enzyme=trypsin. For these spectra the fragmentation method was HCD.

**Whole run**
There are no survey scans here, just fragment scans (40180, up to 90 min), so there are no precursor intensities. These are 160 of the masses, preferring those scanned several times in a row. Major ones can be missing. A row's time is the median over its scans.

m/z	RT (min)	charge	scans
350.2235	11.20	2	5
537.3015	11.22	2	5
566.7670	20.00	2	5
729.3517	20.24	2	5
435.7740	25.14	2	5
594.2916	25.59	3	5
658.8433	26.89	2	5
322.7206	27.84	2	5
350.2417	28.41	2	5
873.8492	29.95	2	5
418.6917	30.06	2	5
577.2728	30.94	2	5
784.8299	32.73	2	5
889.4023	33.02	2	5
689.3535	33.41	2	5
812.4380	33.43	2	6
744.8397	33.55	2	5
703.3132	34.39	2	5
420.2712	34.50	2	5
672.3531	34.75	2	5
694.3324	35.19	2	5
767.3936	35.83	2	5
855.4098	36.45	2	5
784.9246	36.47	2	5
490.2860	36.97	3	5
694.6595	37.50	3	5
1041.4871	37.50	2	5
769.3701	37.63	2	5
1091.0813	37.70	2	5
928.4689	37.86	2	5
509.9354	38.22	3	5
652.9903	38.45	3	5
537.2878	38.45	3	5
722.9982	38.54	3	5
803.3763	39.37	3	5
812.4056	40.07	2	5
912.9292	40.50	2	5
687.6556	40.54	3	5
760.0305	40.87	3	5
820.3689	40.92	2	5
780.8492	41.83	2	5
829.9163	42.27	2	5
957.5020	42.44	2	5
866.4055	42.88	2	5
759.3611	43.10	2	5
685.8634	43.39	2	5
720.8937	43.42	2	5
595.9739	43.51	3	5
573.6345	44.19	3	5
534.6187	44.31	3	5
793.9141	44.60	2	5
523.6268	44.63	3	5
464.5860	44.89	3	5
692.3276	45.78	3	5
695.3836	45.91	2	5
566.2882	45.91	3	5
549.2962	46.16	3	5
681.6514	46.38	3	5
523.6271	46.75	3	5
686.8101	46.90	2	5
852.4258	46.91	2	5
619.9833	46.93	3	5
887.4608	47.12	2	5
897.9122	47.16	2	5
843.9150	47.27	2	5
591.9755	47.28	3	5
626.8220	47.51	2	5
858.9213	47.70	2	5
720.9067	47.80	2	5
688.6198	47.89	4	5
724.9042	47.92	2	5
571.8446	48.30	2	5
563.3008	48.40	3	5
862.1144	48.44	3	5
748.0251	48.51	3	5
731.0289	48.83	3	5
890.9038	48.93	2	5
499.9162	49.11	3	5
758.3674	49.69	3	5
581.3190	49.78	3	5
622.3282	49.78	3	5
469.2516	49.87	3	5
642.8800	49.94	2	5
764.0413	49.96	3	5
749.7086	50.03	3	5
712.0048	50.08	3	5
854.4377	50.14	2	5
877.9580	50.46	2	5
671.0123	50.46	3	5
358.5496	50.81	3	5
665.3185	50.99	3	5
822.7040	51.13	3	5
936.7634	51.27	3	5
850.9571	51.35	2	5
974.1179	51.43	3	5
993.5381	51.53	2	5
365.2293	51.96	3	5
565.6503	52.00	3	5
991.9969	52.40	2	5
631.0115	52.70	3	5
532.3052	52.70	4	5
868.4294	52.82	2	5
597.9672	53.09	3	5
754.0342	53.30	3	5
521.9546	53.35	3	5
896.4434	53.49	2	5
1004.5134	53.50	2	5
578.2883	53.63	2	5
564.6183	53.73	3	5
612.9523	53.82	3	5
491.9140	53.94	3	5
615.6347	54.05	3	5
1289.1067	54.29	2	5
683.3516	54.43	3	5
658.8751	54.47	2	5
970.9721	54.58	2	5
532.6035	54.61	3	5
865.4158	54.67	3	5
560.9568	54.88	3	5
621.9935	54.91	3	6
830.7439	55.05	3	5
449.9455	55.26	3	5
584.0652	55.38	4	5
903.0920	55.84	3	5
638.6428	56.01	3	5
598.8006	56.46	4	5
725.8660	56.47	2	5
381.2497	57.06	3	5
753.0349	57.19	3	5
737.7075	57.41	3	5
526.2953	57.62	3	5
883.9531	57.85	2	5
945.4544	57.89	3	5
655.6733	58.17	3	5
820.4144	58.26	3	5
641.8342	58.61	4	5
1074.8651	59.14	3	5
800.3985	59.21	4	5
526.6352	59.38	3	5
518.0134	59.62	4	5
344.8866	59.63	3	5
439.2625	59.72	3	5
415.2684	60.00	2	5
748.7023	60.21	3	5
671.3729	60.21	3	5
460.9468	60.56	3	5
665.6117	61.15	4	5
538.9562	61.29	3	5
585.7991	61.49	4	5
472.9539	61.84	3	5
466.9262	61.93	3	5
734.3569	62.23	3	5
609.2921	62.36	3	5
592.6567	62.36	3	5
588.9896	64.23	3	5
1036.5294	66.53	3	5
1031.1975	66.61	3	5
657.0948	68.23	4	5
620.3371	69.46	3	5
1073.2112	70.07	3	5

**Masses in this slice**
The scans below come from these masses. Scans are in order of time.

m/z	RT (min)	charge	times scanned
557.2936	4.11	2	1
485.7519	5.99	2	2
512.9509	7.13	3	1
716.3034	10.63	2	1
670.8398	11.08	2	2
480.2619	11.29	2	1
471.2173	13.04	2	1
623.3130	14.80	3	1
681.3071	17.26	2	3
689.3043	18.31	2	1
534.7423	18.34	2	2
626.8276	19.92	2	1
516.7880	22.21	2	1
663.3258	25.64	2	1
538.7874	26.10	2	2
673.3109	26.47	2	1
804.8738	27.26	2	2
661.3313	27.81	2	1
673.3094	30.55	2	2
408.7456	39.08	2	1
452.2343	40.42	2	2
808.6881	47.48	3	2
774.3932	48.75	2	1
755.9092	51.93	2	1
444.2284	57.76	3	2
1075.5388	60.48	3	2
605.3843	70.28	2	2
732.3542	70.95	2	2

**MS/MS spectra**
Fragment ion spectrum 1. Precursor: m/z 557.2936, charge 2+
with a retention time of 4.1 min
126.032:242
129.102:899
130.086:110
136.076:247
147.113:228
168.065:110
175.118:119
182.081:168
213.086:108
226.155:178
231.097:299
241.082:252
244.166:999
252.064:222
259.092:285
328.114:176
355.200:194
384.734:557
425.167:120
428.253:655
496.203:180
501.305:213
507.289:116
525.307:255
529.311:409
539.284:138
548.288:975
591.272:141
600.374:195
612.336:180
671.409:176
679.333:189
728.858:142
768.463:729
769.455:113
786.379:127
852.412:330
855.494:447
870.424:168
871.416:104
Marked peaks:
  129.102 y1-18
  130.086 y1-17
  147.113 y1
  226.155 y2-18
  231.097 a2
  241.082 b2-18
  244.166 y2
  259.092 b2
  328.114 b3-18
  355.200 y3-18
  384.734 y7^2
  425.167 b4-18
  428.253 y8^2
  496.203 b5-18
  501.305 y4
  525.307 int. PAVKE
  548.288 p-18^2
  600.374 y5
  671.409 y6
  768.463 y7
  852.412 b8-18
  855.494 y8
  870.424 b8
Top candidate: EESPAVKEPK, probability 99%

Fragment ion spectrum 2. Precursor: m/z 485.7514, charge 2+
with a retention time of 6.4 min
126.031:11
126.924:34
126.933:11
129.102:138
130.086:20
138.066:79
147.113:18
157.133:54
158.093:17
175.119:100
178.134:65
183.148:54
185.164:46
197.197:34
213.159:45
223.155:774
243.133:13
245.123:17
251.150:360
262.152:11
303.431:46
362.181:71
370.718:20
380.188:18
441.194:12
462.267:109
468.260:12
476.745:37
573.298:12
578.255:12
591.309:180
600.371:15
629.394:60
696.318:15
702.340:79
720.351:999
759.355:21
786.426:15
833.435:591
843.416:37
Marked peaks:
  158.093 y1-17
  175.119 y1
  223.155 a2
  243.133 int. IE
  245.123 y2-17
  251.150 b2
  262.152 y2
  362.181 b3-18
  380.188 b3
  462.267 y4
  476.745 p-18^2
  573.298 y5-18
  578.255 b5-18
  591.309 y5
  702.340 y6-18
  720.351 y6
  833.435 y7
Top candidate: HIEESLSR, probability 95%

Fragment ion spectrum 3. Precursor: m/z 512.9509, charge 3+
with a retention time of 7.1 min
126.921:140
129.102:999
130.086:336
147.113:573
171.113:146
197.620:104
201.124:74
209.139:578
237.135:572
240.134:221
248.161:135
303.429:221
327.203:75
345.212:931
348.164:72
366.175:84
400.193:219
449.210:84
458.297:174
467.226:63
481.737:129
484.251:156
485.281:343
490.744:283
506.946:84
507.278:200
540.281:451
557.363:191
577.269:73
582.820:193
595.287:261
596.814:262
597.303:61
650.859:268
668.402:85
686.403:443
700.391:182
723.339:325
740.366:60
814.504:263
Marked peaks:
  129.102 y1-18
  130.086 y1-17
  147.113 y1
  209.139 a2
  237.135 b2
  248.161 y2
  327.203 y3-18
  345.212 y3
  348.164 b3-18
  366.175 b3
  449.210 b4-18
  458.297 y4
  467.226 b4
  481.737 b8-18^2
  490.744 b8^2
  506.946 p-18^3
  507.278 p-17^3
  540.281 b9^2
  557.363 y5
  577.269 b5-18
  595.287 b5
  596.814 b10^2
  650.859 y11^2
  668.402 y6-18
  686.403 y6
  700.391 y12^2
  723.339 b6
  814.504 y7
Top candidate: HVETQQKEVLPTK, probability 99%

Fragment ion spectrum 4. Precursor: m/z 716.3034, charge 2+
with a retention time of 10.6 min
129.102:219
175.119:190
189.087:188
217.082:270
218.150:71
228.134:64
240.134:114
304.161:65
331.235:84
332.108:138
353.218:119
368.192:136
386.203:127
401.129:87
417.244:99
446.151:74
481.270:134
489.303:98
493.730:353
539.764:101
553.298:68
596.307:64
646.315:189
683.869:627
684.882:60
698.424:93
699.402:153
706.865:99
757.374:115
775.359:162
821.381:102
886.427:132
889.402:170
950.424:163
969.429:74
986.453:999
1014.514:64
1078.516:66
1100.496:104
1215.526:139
Marked peaks:
  175.119 y1
  189.087 a2
  217.082 b2
  304.161 y2
  332.108 b3
  417.244 y3
  446.151 b4
  493.730 y8^2
  646.315 y5
  775.359 y6
  889.402 y7
  969.429 y8-17
  986.453 y8
  1100.496 y9
  1215.526 y10
Top candidate: SEDNPNENDLER, probability 99%

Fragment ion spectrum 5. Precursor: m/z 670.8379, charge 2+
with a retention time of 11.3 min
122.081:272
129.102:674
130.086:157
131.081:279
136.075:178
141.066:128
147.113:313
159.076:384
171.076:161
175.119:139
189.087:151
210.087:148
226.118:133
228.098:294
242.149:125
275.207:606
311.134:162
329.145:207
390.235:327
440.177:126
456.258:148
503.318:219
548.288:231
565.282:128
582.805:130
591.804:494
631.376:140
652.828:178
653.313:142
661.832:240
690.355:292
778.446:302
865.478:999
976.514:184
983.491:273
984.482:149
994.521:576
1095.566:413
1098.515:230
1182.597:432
Marked peaks:
  129.102 y1-18
  130.086 y1-17
  131.081 a2
  141.066 b2-18
  147.113 y1
  159.076 b2
  171.076 int. TS-18
  189.087 int. TS
  228.098 b3-18
  242.149 int. QI
  275.207 y2
  329.145 b4-18
  390.235 y3
  503.318 y4
  548.288 y9^2
  591.804 y10^2
  631.376 y5
  661.832 p-18^2
  778.446 y6
  865.478 y7
  976.514 y8-18
  994.521 y8
  1095.566 y9
  1182.597 y10
Top candidate: GTSTESFQIDKK, probability 99%

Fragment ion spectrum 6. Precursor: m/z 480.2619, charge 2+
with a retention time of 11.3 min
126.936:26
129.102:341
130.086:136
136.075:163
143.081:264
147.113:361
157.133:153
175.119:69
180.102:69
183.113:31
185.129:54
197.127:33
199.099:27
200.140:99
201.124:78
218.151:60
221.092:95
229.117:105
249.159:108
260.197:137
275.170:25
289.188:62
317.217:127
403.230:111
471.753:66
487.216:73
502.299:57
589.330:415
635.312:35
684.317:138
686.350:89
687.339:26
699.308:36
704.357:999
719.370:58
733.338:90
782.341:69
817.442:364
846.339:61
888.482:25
Marked peaks:
  129.102 y1-18
  130.086 y1-17
  143.081 b2
  147.113 y1
  157.133 int. AI-28
  185.129 int. AI
  200.140 y2-18
  201.124 y2-17
  218.151 y2
  229.117 int. ID
  289.188 y3
  403.230 y4
  471.753 p-17^2
  502.299 y5
  589.330 y6
  686.350 y7-18
  687.339 y7-17
  704.357 y7
  817.442 y8
  888.482 y9
Top candidate: AAIDSVNAAK, probability 99%

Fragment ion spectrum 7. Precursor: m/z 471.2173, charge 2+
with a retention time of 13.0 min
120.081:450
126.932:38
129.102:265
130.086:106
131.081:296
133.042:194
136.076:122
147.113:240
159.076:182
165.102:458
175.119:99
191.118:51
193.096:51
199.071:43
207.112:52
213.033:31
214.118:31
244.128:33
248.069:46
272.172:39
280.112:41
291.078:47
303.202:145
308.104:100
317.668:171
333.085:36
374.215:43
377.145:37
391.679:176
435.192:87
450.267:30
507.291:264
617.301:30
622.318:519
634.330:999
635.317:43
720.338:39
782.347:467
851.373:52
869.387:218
Marked peaks:
  120.081 imm F
  129.102 y1-18
  130.086 y1-17
  131.081 a2
  133.042 imm C(cam)
  147.113 y1
  159.076 b2
  248.069 int. SC[+57.0215]
  303.202 y3
  333.085 int. C[+57.0215]DG
  377.145 int. DGFG
  391.679 y7^2
  435.192 y8^2
  450.267 y4
  507.291 y5
  622.318 y6
  782.347 y7
  851.373 y8-18
  869.387 y8
Top candidate: ASC[+57.0215]DGFGVK picked at isotope +1, probability 99%

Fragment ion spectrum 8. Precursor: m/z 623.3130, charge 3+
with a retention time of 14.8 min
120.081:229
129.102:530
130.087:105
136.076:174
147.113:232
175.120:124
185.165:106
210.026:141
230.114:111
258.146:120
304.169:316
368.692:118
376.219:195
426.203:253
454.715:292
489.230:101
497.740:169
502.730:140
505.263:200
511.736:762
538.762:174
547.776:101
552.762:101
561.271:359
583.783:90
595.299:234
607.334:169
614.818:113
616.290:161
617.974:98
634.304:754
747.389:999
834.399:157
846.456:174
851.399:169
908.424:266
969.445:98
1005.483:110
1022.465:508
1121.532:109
Marked peaks:
  129.102 y1-18
  130.087 y1-17
  147.113 y1
  230.114 int. TQ
  258.146 y2-17
  304.169 b5^2
  368.692 b6^2
  376.219 y3
  426.203 b7^2
  454.715 b8^2
  502.730 b9-18^2
  505.263 y4
  511.736 b9^2
  552.762 b10-17^2
  561.271 b10^2
  607.334 b5
  616.290 y5-18
  634.304 y5
  747.389 y6
  846.456 y7
  851.399 b7
  908.424 b8
  1022.465 b9
  1121.532 b10
Top candidate: HRVVDEDGNVIEETQK, probability 99%

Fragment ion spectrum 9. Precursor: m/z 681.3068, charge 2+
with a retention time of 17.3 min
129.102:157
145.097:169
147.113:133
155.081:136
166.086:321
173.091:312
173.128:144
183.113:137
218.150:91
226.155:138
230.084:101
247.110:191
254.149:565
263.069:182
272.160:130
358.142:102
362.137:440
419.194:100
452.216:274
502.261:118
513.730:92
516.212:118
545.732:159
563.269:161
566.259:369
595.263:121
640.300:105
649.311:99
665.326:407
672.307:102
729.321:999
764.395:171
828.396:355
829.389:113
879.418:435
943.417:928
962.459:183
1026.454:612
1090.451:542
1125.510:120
Marked peaks:
  129.102 y1-18
  145.097 a2
  147.113 y1
  155.081 b2-18
  173.091 b2
  218.150 y2
  247.110 int. VM[+15.9949]
  254.149 b3-18
  263.069 int. M[+15.9949]D
  272.160 b3
  362.137 int. VM[+15.9949]D
  419.194 b4
  452.216 y4
  502.261 y5-64
  513.730 y9-64^2
  516.212 b5-18
  545.732 y9^2
  563.269 y10-64^2
  566.259 y5
  595.263 y10^2
  649.311 p-64^2
  665.326 y6-64
  672.307 p-18^2
  729.321 y6
  764.395 y7-64
  828.396 y7
  879.418 y8-64
  943.417 y8
  1026.454 y9-64
  1090.451 y9
Top candidate: ATVM[+15.9949]DVYNSM[+15.9949]AK, probability 99%

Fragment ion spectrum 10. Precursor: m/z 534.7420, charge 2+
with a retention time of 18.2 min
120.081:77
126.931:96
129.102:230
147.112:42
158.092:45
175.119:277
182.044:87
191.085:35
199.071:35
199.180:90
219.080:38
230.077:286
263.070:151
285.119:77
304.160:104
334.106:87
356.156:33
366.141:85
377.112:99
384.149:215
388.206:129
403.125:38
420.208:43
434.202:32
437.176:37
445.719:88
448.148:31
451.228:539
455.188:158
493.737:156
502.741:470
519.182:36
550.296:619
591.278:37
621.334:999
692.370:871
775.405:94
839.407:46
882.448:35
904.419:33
Marked peaks:
  120.081 imm F
  158.092 y1-17
  175.119 y1
  191.085 int. M[+15.9949]A-28
  219.080 int. M[+15.9949]A
  230.077 b3
  263.070 int. DM[+15.9949]
  304.160 y2
  334.106 int. DM[+15.9949]A
  377.112 b4
  384.149 b5-64
  388.206 y7-64^2
  420.208 y7^2
  434.202 y3-17
  448.148 b5
  451.228 y3
  455.188 b6-64
  502.741 p-64^2
  519.182 b6
  550.296 y4
  621.334 y5
  692.370 y6
  775.405 y7-64
  839.407 y7
Top candidate: GGDM[+15.9949]AAVFER, probability 99%

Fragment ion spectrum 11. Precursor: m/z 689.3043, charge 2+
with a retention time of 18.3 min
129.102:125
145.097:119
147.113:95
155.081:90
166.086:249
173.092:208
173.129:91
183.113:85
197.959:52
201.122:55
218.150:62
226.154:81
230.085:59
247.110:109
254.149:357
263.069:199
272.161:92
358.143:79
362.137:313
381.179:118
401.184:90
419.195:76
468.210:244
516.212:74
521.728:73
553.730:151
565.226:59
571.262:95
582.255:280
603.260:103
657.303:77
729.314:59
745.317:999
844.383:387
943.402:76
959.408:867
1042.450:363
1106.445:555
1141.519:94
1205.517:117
Compared with scan 9, this peptide measures about 16.00 Da heavier. Shared peaks include scan 9's b2, b3, b4, y1 and y2. Shifted by that mass: scan 9's y4 to 468.210, y5 to 582.255, y6 to 745.317, y7 to 844.383, y8 to 959.408.
Marked peaks:
  129.102 y1-18
  145.097 a2
  147.113 y1
  155.081 b2-18
  173.092 b2
  201.122 y2-17
  218.150 y2
  247.110 int. VM[+15.9949]
  254.149 b3-18
  263.069 int. M[+15.9949]D
  272.161 b3
  362.137 int. VM[+15.9949]D
  381.179 y3
  401.184 b4-18
  419.195 b4
  468.210 y4
  516.212 b5-18
  521.728 y9-64^2
  553.730 y9^2
  565.226 y5-17
  571.262 y10-64^2
  582.255 y5
  603.260 y10^2
  657.303 p-64^2
  745.317 y6
  844.383 y7
  959.408 y8
  1042.450 y9-64
  1106.445 y9
  1141.519 y10-64
  1205.517 y10
Top candidate: ATVM[+15.9949]DVYNSM[+31.9898]AK, probability 90%

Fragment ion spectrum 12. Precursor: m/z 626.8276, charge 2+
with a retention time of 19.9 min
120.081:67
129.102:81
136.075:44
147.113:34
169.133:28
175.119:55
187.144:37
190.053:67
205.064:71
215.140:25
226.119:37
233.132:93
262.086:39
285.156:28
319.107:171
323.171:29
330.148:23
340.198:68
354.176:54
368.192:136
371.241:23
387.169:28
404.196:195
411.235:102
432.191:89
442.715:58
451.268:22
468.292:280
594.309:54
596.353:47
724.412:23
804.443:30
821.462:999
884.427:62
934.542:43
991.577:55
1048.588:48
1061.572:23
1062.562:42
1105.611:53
Marked peaks:
  175.119 y1
  205.064 b2
  226.119 int. PQ
  262.086 b3
  285.156 int. GGGL
  319.107 b4
  323.171 int. QPP
  354.176 int. PQQ
  368.192 b5-64
  371.241 y3
  404.196 a5
  411.235 y7^2
  432.191 b5
  451.268 y4-17
  468.292 y4
  596.353 y5
  724.412 y6
  804.443 y7-17
  821.462 y7
  934.542 y8
  1048.588 y10
  1105.611 y11
Top candidate: M[+15.9949]GGGLPQQPPVR, probability 99%

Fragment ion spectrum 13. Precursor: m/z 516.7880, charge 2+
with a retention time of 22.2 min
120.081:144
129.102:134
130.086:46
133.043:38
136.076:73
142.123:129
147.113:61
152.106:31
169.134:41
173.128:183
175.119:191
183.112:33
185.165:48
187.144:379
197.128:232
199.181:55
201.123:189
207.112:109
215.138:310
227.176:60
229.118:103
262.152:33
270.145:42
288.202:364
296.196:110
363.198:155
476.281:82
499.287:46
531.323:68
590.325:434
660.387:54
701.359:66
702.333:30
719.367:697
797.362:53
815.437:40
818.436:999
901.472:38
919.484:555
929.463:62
Marked peaks:
  173.128 int. TV-28
  175.119 y1
  183.112 int. TV-18
  187.144 a2
  197.128 b2-18
  201.123 int. TV
  215.138 b2
  229.118 int. VE
  296.196 b3-18
  363.198 y3
  476.281 y4
  590.325 y5
  701.359 y6-18
  719.367 y6
  818.436 y7
  901.472 y8-18
  919.484 y8
Top candidate: ITVENLSTR, probability 99%

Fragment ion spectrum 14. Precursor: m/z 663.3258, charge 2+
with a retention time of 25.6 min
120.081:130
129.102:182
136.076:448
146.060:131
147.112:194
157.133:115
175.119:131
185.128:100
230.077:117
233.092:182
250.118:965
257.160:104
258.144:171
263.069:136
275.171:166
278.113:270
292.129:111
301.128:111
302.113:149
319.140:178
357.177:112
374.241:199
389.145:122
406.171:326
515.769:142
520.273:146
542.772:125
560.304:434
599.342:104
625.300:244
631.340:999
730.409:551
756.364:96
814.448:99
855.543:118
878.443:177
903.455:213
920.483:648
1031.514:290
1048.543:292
Marked peaks:
  129.102 y1-18
  136.076 imm Y
  147.112 y1
  250.118 a2
  257.160 y2-18
  258.144 y2-17
  275.171 y2
  278.113 b2
  292.129 int. YQ
  319.140 int. QW[+3.9949]
  357.177 int. EVQ
  374.241 y3
  389.145 b3-17
  406.171 b3
  515.769 y9-18^2
  560.304 y5
  631.340 y6
  730.409 y7
  903.455 y8-17
  920.483 y8
  1031.514 y9-17
  1048.543 y9
Top candidate: NYQW[+3.9949]VAGEVQK, probability 90%

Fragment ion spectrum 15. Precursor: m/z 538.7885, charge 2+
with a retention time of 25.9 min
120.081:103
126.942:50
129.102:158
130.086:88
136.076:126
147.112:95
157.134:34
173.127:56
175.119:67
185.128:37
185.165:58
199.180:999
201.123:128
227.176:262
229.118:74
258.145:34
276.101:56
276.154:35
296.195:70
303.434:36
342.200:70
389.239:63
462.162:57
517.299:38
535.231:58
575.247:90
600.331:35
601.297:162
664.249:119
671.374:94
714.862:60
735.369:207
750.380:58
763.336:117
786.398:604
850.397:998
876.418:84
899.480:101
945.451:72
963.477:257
Marked peaks:
  129.102 y1-18
  130.086 y1-17
  147.112 y1
  199.180 a2
  201.123 int. LD-28
  227.176 b2
  229.118 int. LD
  258.145 y2-18
  276.101 int. M[+15.9949]Q
  276.154 y2
  342.200 b3
  389.239 y3
  462.162 int. DAM[+15.9949]Q
  517.299 y4
  600.331 y5-64
  671.374 y6-64
  735.369 y6
  786.398 y7-64
  850.397 y7
  899.480 y8-64
  963.477 y8
Top candidate: LLDAM[+15.9949]QLEK, probability 99%

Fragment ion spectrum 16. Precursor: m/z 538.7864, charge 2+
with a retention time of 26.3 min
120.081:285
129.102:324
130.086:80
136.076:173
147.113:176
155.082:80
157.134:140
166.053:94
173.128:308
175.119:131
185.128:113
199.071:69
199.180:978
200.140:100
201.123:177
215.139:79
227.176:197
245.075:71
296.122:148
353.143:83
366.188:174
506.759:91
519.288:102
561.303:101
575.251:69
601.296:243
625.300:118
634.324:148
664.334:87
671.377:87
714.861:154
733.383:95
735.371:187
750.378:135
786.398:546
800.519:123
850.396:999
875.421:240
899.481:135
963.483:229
Same precursor as scan 15 and at about the same time. Shared peaks include that scan's b2, y1, y6, y7 and y8.
Marked peaks:
  129.102 y1-18
  130.086 y1-17
  147.113 y1
  199.180 a2
  227.176 b2
  664.334 y5
  671.377 y6-64
  735.371 y6
  786.398 y7-64
  850.396 y7
  899.481 y8-64
  963.483 y8
Top candidate: LLDAM[+15.9949]QLEK, probability 99%

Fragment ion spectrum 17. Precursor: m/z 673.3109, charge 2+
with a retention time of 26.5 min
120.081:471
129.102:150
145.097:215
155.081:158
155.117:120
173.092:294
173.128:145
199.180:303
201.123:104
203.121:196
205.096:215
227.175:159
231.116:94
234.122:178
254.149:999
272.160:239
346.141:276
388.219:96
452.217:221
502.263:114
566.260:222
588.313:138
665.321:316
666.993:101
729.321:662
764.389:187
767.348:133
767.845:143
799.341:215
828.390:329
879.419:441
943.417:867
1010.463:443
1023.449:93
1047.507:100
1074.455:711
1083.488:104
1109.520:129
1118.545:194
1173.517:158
Relative to scan 9, the neutral mass is about 15.99 Da lighter. The peaks in common include scan 9's b2, b3, y4, y5, y6, y7 and y8. Moved by the same mass: that scan's y9 to 1074.455.
Marked peaks:
  129.102 y1-18
  145.097 a2
  155.081 b2-18
  173.092 b2
  201.123 y2-17
  203.121 int. VM-28
  231.116 int. VM
  254.149 b3-18
  272.160 b3
  346.141 int. VMD
  388.219 y4-64
  452.217 y4
  502.263 y5-64
  566.260 y5
  665.321 y6-64
  729.321 y6
  764.389 y7-64
  828.390 y7
  879.419 y8-64
  943.417 y8
  1010.463 y9-64
  1074.455 y9
  1109.520 y10-64
  1173.517 y10
Top candidate: ATVMDVYNSM[+15.9949]AK, probability 99%

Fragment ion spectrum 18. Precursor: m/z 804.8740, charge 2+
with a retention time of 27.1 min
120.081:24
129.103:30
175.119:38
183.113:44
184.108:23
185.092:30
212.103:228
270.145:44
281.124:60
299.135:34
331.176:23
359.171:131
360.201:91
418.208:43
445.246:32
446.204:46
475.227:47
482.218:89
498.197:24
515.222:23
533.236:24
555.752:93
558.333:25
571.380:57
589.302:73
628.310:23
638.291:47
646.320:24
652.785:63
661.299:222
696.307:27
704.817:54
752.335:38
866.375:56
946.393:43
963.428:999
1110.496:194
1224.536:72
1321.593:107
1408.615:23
Marked peaks:
  120.081 imm F
  175.119 y1
  183.113 b2-18
  184.108 int. PN-28
  185.092 int. SP
  212.103 int. PN
  270.145 b3-18
  281.124 int. SPN-18
  299.135 int. SPN
  359.171 int. PNF
  360.201 y3
  446.204 int. SPNF
  475.227 y4
  482.218 y8^2
  555.752 y9^2
  628.310 b6-18
  638.291 y5
  646.320 b6
  652.785 y11-17^2
  661.299 y11^2
  696.307 y12-17^2
  704.817 y12^2
  752.335 y6
  866.375 y7
  963.428 y8
  1110.496 y9
  1224.536 y10
  1321.593 y11
  1408.615 y12
Top candidate: ISSPNFPNNYDANR, probability 99%

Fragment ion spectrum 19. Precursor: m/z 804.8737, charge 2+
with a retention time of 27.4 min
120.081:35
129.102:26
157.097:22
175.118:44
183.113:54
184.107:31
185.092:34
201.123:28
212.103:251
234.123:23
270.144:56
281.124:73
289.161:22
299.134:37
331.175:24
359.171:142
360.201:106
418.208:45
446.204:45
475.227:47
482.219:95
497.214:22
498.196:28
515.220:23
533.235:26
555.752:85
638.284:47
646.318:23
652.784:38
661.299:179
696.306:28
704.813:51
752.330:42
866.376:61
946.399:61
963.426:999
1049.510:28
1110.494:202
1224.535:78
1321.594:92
The same precursor as scan 18 and at about the same time. Recurring here: that scan's y8, y8^2, y9, y9^2, y10, y11, y11^2 and y12^2.
Marked peaks:
  120.081 imm F
  157.097 int. SP-28
  175.118 y1
  183.113 b2-18
  184.107 int. PN-28
  185.092 int. SP
  201.123 b2
  212.103 int. PN
  270.144 b3-18
  281.124 int. SPN-18
  289.161 y2
  299.134 int. SPN
  359.171 int. PNF
  360.201 y3
  446.204 int. SPNF
  475.227 y4
  482.219 y8^2
  555.752 y9^2
  638.284 y5
  646.318 b6
  652.784 y11-17^2
  661.299 y11^2
  696.306 y12-17^2
  704.813 y12^2
  752.330 y6
  866.376 y7
  946.399 y8-17
  963.426 y8
  1110.494 y9
  1224.535 y10
  1321.594 y11
Top candidate: ISSPNFPNNYDANR, probability 99%

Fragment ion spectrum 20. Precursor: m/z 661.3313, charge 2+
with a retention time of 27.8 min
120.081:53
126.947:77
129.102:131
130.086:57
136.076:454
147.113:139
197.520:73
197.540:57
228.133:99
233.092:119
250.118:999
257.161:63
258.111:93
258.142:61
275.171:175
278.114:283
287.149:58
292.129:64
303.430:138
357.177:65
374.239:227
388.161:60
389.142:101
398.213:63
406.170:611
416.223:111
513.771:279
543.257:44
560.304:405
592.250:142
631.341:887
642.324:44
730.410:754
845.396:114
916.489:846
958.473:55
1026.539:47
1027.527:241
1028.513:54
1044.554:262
Compared with scan 14, this peptide measures about 3.99 Da lighter. The peaks in common include scan 14's b2, b3, y1, y2, y3, y5, y6 and y7. Moved by the same mass: that scan's y8 to 916.489, y9 to 1044.554.
Marked peaks:
  129.102 y1-18
  130.086 y1-17
  136.076 imm Y
  147.113 y1
  228.133 int. VQ
  250.118 a2
  257.161 y2-18
  258.142 y2-17
  275.171 y2
  278.114 b2
  292.129 int. YQ
  357.177 int. EVQ
  374.239 y3
  388.161 b3-18
  389.142 b3-17
  406.170 b3
  513.771 y9-18^2
  560.304 y5
  592.250 b4
  631.341 y6
  730.410 y7
  916.489 y8
  1026.539 y9-18
  1027.527 y9-17
  1044.554 y9
Top candidate: NYQWVAGEVQK, probability 99%

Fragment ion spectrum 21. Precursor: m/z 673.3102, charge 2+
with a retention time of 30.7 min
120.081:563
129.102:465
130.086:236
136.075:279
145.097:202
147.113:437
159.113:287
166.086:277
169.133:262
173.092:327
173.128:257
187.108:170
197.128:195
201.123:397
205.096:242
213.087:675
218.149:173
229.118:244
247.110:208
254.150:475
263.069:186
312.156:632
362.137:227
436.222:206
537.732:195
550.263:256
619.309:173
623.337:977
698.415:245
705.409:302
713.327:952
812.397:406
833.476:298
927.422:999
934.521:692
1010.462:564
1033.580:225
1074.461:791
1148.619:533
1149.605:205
Against scan 9, the neutral mass is about 15.99 Da lighter. Recurring here: scan 9's b2, y1 and y2. Shifted by that mass: that scan's y4 to 436.222, y5 to 550.263, y6 to 713.327, y7 to 812.397, y8 to 927.422.
Marked peaks:
  129.102 y1-18
  130.086 y1-17
  136.075 imm Y
  145.097 a2
  147.113 y1
  173.092 b2
  201.123 y2-17
  218.149 y2
  247.110 int. VM[+15.9949]
  254.150 b3-18
  263.069 int. M[+15.9949]D
  362.137 int. VM[+15.9949]D
  436.222 y4
  537.732 y9^2
  550.263 y5
  713.327 y6
  812.397 y7
  927.422 y8
  1010.462 y9-64
  1074.461 y9
Top candidate: ATVM[+15.9949]DVYNSMAK, probability 99%

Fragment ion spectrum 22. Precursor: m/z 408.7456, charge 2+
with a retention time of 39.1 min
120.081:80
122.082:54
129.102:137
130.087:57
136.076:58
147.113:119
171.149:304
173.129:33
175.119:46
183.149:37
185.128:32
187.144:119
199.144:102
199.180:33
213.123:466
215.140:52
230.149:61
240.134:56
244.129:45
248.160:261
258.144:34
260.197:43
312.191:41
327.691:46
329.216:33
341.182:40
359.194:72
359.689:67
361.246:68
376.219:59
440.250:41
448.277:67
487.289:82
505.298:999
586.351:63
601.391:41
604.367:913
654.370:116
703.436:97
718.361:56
Marked peaks:
  129.102 y1-18
  130.087 y1-17
  147.113 y1
  171.149 int. VV-28
  185.128 a2
  187.144 int. LT-28
  199.144 int. VV
  213.123 b2
  215.140 int. LT
  230.149 y2-18
  240.134 int. GSL-18
  244.129 int. VGS
  248.160 y2
  258.144 int. GSL
  312.191 b3
  359.194 int. GSLT
  361.246 y3
  448.277 y4
  487.289 y5-18
  505.298 y5
  586.351 y6-18
  604.367 y6
  703.436 y7
Top candidate: [+42.0106]-AVVGSLTK, probability 99%

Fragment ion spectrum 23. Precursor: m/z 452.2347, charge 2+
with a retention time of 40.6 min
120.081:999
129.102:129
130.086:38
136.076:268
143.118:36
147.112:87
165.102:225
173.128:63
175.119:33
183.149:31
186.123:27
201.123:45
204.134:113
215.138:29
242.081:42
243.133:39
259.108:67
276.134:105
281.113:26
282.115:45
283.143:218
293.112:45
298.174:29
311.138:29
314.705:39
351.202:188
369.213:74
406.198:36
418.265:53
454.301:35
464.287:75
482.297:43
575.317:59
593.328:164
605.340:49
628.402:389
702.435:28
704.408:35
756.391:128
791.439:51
Marked peaks:
  120.081 imm F
  129.102 y1-18
  130.086 y1-17
  136.076 imm Y
  147.112 y1
  186.123 y2-18
  204.134 y2
  215.138 int. EL-28
  243.133 int. EL
  283.143 a2
  293.112 int. YE
  311.138 b2
  351.202 y3
  406.198 int. YEL
  464.287 y4
  575.317 y5-18
  593.328 y5
  756.391 y6
Top candidate: FYELFGK, probability 99%

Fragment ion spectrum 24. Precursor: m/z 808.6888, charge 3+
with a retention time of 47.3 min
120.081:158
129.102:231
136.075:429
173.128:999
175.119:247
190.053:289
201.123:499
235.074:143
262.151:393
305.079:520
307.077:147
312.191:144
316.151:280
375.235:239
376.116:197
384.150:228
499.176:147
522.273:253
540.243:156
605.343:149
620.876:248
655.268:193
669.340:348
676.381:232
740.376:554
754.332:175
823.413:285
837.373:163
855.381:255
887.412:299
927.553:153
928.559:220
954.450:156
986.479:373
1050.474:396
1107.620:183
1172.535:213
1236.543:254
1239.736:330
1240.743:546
Marked peaks:
  120.081 imm F
  136.075 imm Y
  173.128 a2
  175.119 y1
  201.123 b2
  235.074 int. SM[+15.9949]
  262.151 y2
  316.151 b3
  375.235 y3
  384.150 int. DPNG
  540.243 int. PNGDGV
  837.373 b9-18
  855.381 b9
  887.412 y7
  954.450 b10
  1050.474 y8
  1236.543 y10
Top candidate: TVDPNGDGVVSM[+15.9949]GEYM[+31.9898]AFMISR, probability 15%; alternatively TVDPNGDGVVSM[+15.9949]GEYMAFM[+31.9898]ISR, probability 10%; alternatively TVDPNGDGVVSMGEYM[+31.9898]AFM[+15.9949]ISR, probability 10%
The doubt is over which residue is modified.

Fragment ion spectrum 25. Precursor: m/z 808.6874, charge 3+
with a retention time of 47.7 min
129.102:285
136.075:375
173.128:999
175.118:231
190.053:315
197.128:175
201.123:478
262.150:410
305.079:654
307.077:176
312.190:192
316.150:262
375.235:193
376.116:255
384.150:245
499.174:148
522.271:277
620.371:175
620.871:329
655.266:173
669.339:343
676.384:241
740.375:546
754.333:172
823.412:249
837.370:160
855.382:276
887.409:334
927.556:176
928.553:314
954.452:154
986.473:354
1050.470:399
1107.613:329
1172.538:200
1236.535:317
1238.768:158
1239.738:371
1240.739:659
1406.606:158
Marked peaks:
  136.075 imm Y
  173.128 a2
  175.118 y1
  201.123 b2
  262.150 y2
  316.150 b3
  375.235 y3
  384.150 int. DPNG
  837.370 b9-18
  855.382 b9
  887.409 y7
  954.452 b10
  1050.470 y8
  1236.535 y10
  1406.606 y12-64
Top candidate: TVDPNGDGVVSM[+15.9949]GEYM[+31.9898]AFMISR, probability 15%; alternatively TVDPNGDGVVSMGEYM[+31.9898]AFM[+15.9949]ISR, probability 10%; alternatively TVDPNGDGVVSM[+15.9949]GEYMAFM[+31.9898]ISR, probability 10%
The doubt is over which residue is modified.

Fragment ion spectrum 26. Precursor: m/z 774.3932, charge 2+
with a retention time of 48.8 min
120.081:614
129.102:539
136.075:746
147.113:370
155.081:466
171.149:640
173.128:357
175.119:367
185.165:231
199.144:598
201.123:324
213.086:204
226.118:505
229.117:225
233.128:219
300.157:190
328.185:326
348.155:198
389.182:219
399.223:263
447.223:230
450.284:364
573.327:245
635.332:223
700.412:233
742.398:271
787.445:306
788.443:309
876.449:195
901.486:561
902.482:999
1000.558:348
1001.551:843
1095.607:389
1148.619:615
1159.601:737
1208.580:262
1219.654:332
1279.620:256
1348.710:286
Marked peaks:
  129.102 y1-18
  136.075 imm Y
  147.113 y1
  233.128 a2
  389.182 b3
  635.332 y5
  742.398 p-64^2
  787.445 y7-18
  788.443 y7-18+i
  1095.607 y11-64
  1159.601 y11
Top candidate: YPQPEGALGDIM[+15.9949]LK, probability 60%

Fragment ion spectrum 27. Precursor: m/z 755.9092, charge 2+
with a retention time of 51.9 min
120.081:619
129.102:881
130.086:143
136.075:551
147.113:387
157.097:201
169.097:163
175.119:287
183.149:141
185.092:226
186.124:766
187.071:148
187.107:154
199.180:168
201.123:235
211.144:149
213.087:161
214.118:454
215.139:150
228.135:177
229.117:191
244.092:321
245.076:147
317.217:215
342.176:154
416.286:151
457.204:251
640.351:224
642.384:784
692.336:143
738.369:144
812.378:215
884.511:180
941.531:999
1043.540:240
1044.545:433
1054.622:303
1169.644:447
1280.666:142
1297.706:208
Marked peaks:
  129.102 y1-18
  130.086 y1-17
  147.113 y1
  157.097 int. VG
  183.149 int. LP-28
  186.124 a2
  187.071 int. GE
  201.123 int. DL-28
  211.144 int. LP
  214.118 b2
  228.135 int. VQ
  229.117 int. DL
  244.092 int. QD
  317.217 y3
  342.176 b3
  416.286 y4
  457.204 b4
  640.351 y12-18^2
  642.384 y6
  884.511 y8
  941.531 y9
  1054.622 y10
  1169.644 y11
  1280.666 y12-17
  1297.706 y12
Top candidate: NVQDLGELPEVGLK, probability 99%

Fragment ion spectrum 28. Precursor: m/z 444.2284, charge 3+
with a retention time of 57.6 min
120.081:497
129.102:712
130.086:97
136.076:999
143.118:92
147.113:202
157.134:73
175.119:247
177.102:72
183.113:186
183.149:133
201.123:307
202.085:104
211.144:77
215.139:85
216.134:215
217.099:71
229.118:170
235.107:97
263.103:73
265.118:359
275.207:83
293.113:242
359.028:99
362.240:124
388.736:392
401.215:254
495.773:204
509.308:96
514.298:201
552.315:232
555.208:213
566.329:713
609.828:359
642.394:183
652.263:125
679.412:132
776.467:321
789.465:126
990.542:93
Marked peaks:
  120.081 imm F
  129.102 y1-18
  130.086 y1-17
  136.076 imm Y
  147.113 y1
  183.149 int. PL-28
  211.144 int. PL
  216.134 int. SK
  217.099 int. FS-18
  235.107 int. FS
  263.103 int. FD
  265.118 a2
  275.207 y2
  293.113 b2
  362.240 y3
  388.736 y7^2
  509.308 y4
  555.208 b4
  566.329 y5
  652.263 b5
  679.412 y6
  776.467 y7
Top candidate: YEFDPLGFSKK, probability 99%

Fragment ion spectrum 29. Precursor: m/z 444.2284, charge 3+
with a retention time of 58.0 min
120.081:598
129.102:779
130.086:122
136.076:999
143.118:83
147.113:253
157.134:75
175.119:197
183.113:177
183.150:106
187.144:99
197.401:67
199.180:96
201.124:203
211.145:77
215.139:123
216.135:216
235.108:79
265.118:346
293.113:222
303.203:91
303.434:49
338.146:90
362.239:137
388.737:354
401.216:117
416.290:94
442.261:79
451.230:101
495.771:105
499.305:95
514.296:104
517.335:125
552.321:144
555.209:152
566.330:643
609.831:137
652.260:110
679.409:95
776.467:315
Same precursor as scan 28 and at about the same time. The peaks in common include that scan's b4, b5, y1, y3, y5, y6, y7 and y7^2.
Marked peaks:
  120.081 imm F
  129.102 y1-18
  130.086 y1-17
  136.076 imm Y
  147.113 y1
  183.150 int. PL-28
  211.145 int. PL
  216.135 int. SK
  235.108 int. FS
  265.118 a2
  293.113 b2
  362.239 y3
  388.737 y7^2
  555.209 b4
  566.330 y5
  652.260 b5
  679.409 y6
  776.467 y7
Top candidate: YEFDPLGFSKK, probability 99%
Likely co-fragmented peptide: EHALLSYTLGVK, 3+, precursor 444.25. Ions: y3 303.203, b3 338.146, y4 416.290, b4 451.230, y5 517.335

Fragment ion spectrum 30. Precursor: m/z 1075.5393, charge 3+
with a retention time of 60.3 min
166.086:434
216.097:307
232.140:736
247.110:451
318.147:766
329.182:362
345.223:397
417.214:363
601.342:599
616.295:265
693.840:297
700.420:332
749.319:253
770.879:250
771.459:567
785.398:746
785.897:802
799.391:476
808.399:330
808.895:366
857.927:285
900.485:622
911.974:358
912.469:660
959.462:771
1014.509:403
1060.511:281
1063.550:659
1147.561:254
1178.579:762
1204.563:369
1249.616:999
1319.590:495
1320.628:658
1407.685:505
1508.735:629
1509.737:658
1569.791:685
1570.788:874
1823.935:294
Marked peaks: no assignments
Top candidate: no confident match

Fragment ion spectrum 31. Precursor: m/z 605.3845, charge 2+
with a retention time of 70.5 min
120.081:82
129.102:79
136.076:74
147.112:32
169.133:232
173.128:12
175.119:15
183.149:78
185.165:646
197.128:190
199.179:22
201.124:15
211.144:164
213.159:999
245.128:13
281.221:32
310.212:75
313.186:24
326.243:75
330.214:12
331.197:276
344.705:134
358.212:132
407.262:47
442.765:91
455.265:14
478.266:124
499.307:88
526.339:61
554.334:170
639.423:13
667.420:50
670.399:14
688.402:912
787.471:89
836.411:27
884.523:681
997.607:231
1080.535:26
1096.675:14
Marked peaks:
  120.081 imm F
  129.102 y1-18
  147.112 y1
  169.133 int. PV-28
  183.149 int. LP-28
  185.165 a2
  197.128 int. PV
  211.144 int. LP
  213.159 b2
  245.128 int. FP
  310.212 int. VLP
  313.186 y3-18
  326.243 b3
  331.197 y3
  344.705 y6^2
  358.212 int. PLF
  407.262 int. LPVP
  442.765 y8^2
  455.265 int. PLFP
  478.266 y4
  499.307 y9^2
  554.334 int. PVPLF
  688.402 y6
  787.471 y7
  884.523 y8
  997.607 y9
  1096.675 y10
Top candidate: IVLPVPLFPSK, probability 99%

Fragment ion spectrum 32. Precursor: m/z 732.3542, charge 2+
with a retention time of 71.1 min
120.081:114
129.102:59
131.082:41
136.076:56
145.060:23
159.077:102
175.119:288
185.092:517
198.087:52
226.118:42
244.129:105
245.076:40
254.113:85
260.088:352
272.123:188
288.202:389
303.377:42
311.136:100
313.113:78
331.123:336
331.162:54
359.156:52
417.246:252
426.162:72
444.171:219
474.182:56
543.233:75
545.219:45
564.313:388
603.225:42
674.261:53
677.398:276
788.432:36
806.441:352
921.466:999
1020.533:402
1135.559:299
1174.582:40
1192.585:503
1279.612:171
Marked peaks:
  120.081 imm F
  131.082 int. AS-28
  145.060 int. SG
  159.077 int. AS
  175.119 y1
  185.092 b2
  244.129 a3
  245.076 int. DE
  254.113 b3-18
  260.088 int. SGD
  272.123 b3
  288.202 y2
  311.136 b4-18
  331.123 int. ASGD
  359.156 int. SGDV
  417.246 y3
  426.162 b5-18
  444.171 b5
  564.313 y4
  677.398 y5
  788.432 y6-18
  806.441 y6
  921.466 y7
  1020.533 y8
  1135.559 y9
  1174.582 y10-18
  1192.585 y10
  1279.612 y11
Top candidate: [+42.0106]-AASGDVDELFEIR, probability 99%

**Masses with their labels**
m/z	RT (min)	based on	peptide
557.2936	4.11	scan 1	EESPAVKEPK
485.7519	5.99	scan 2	HIEESLSR
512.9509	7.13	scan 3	HVETQQKEVLPTK
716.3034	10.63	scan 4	SEDNPNENDLER
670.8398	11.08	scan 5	GTSTESFQIDKK
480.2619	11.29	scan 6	AAIDSVNAAK
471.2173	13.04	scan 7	ASC[+57.0215]DGFGVK picked at isotope +1
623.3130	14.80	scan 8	HRVVDEDGNVIEETQK
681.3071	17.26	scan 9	ATVM[+15.9949]DVYNSM[+15.9949]AK
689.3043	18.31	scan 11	ATVM[+15.9949]DVYNSM[+31.9898]AK
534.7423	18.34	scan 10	GGDM[+15.9949]AAVFER
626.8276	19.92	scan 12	M[+15.9949]GGGLPQQPPVR
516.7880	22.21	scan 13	ITVENLSTR
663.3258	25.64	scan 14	NYQW[+3.9949]VAGEVQK
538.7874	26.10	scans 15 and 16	LLDAM[+15.9949]QLEK
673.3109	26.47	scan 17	ATVMDVYNSM[+15.9949]AK
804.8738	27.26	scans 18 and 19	ISSPNFPNNYDANR
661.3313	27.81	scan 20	NYQWVAGEVQK
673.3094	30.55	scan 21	ATVM[+15.9949]DVYNSMAK
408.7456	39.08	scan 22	[+42.0106]-AVVGSLTK
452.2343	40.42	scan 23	FYELFGK
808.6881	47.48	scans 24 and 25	TVDPNGDGVVSM[+15.9949]GEYM[+31.9898]AFMISR (only a guess)
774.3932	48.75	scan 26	YPQPEGALGDIM[+15.9949]LK (uncertain)
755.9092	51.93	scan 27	NVQDLGELPEVGLK
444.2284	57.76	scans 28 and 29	YEFDPLGFSKK
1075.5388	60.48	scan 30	no label
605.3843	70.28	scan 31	IVLPVPLFPSK
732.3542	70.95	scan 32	[+42.0106]-AASGDVDELFEIR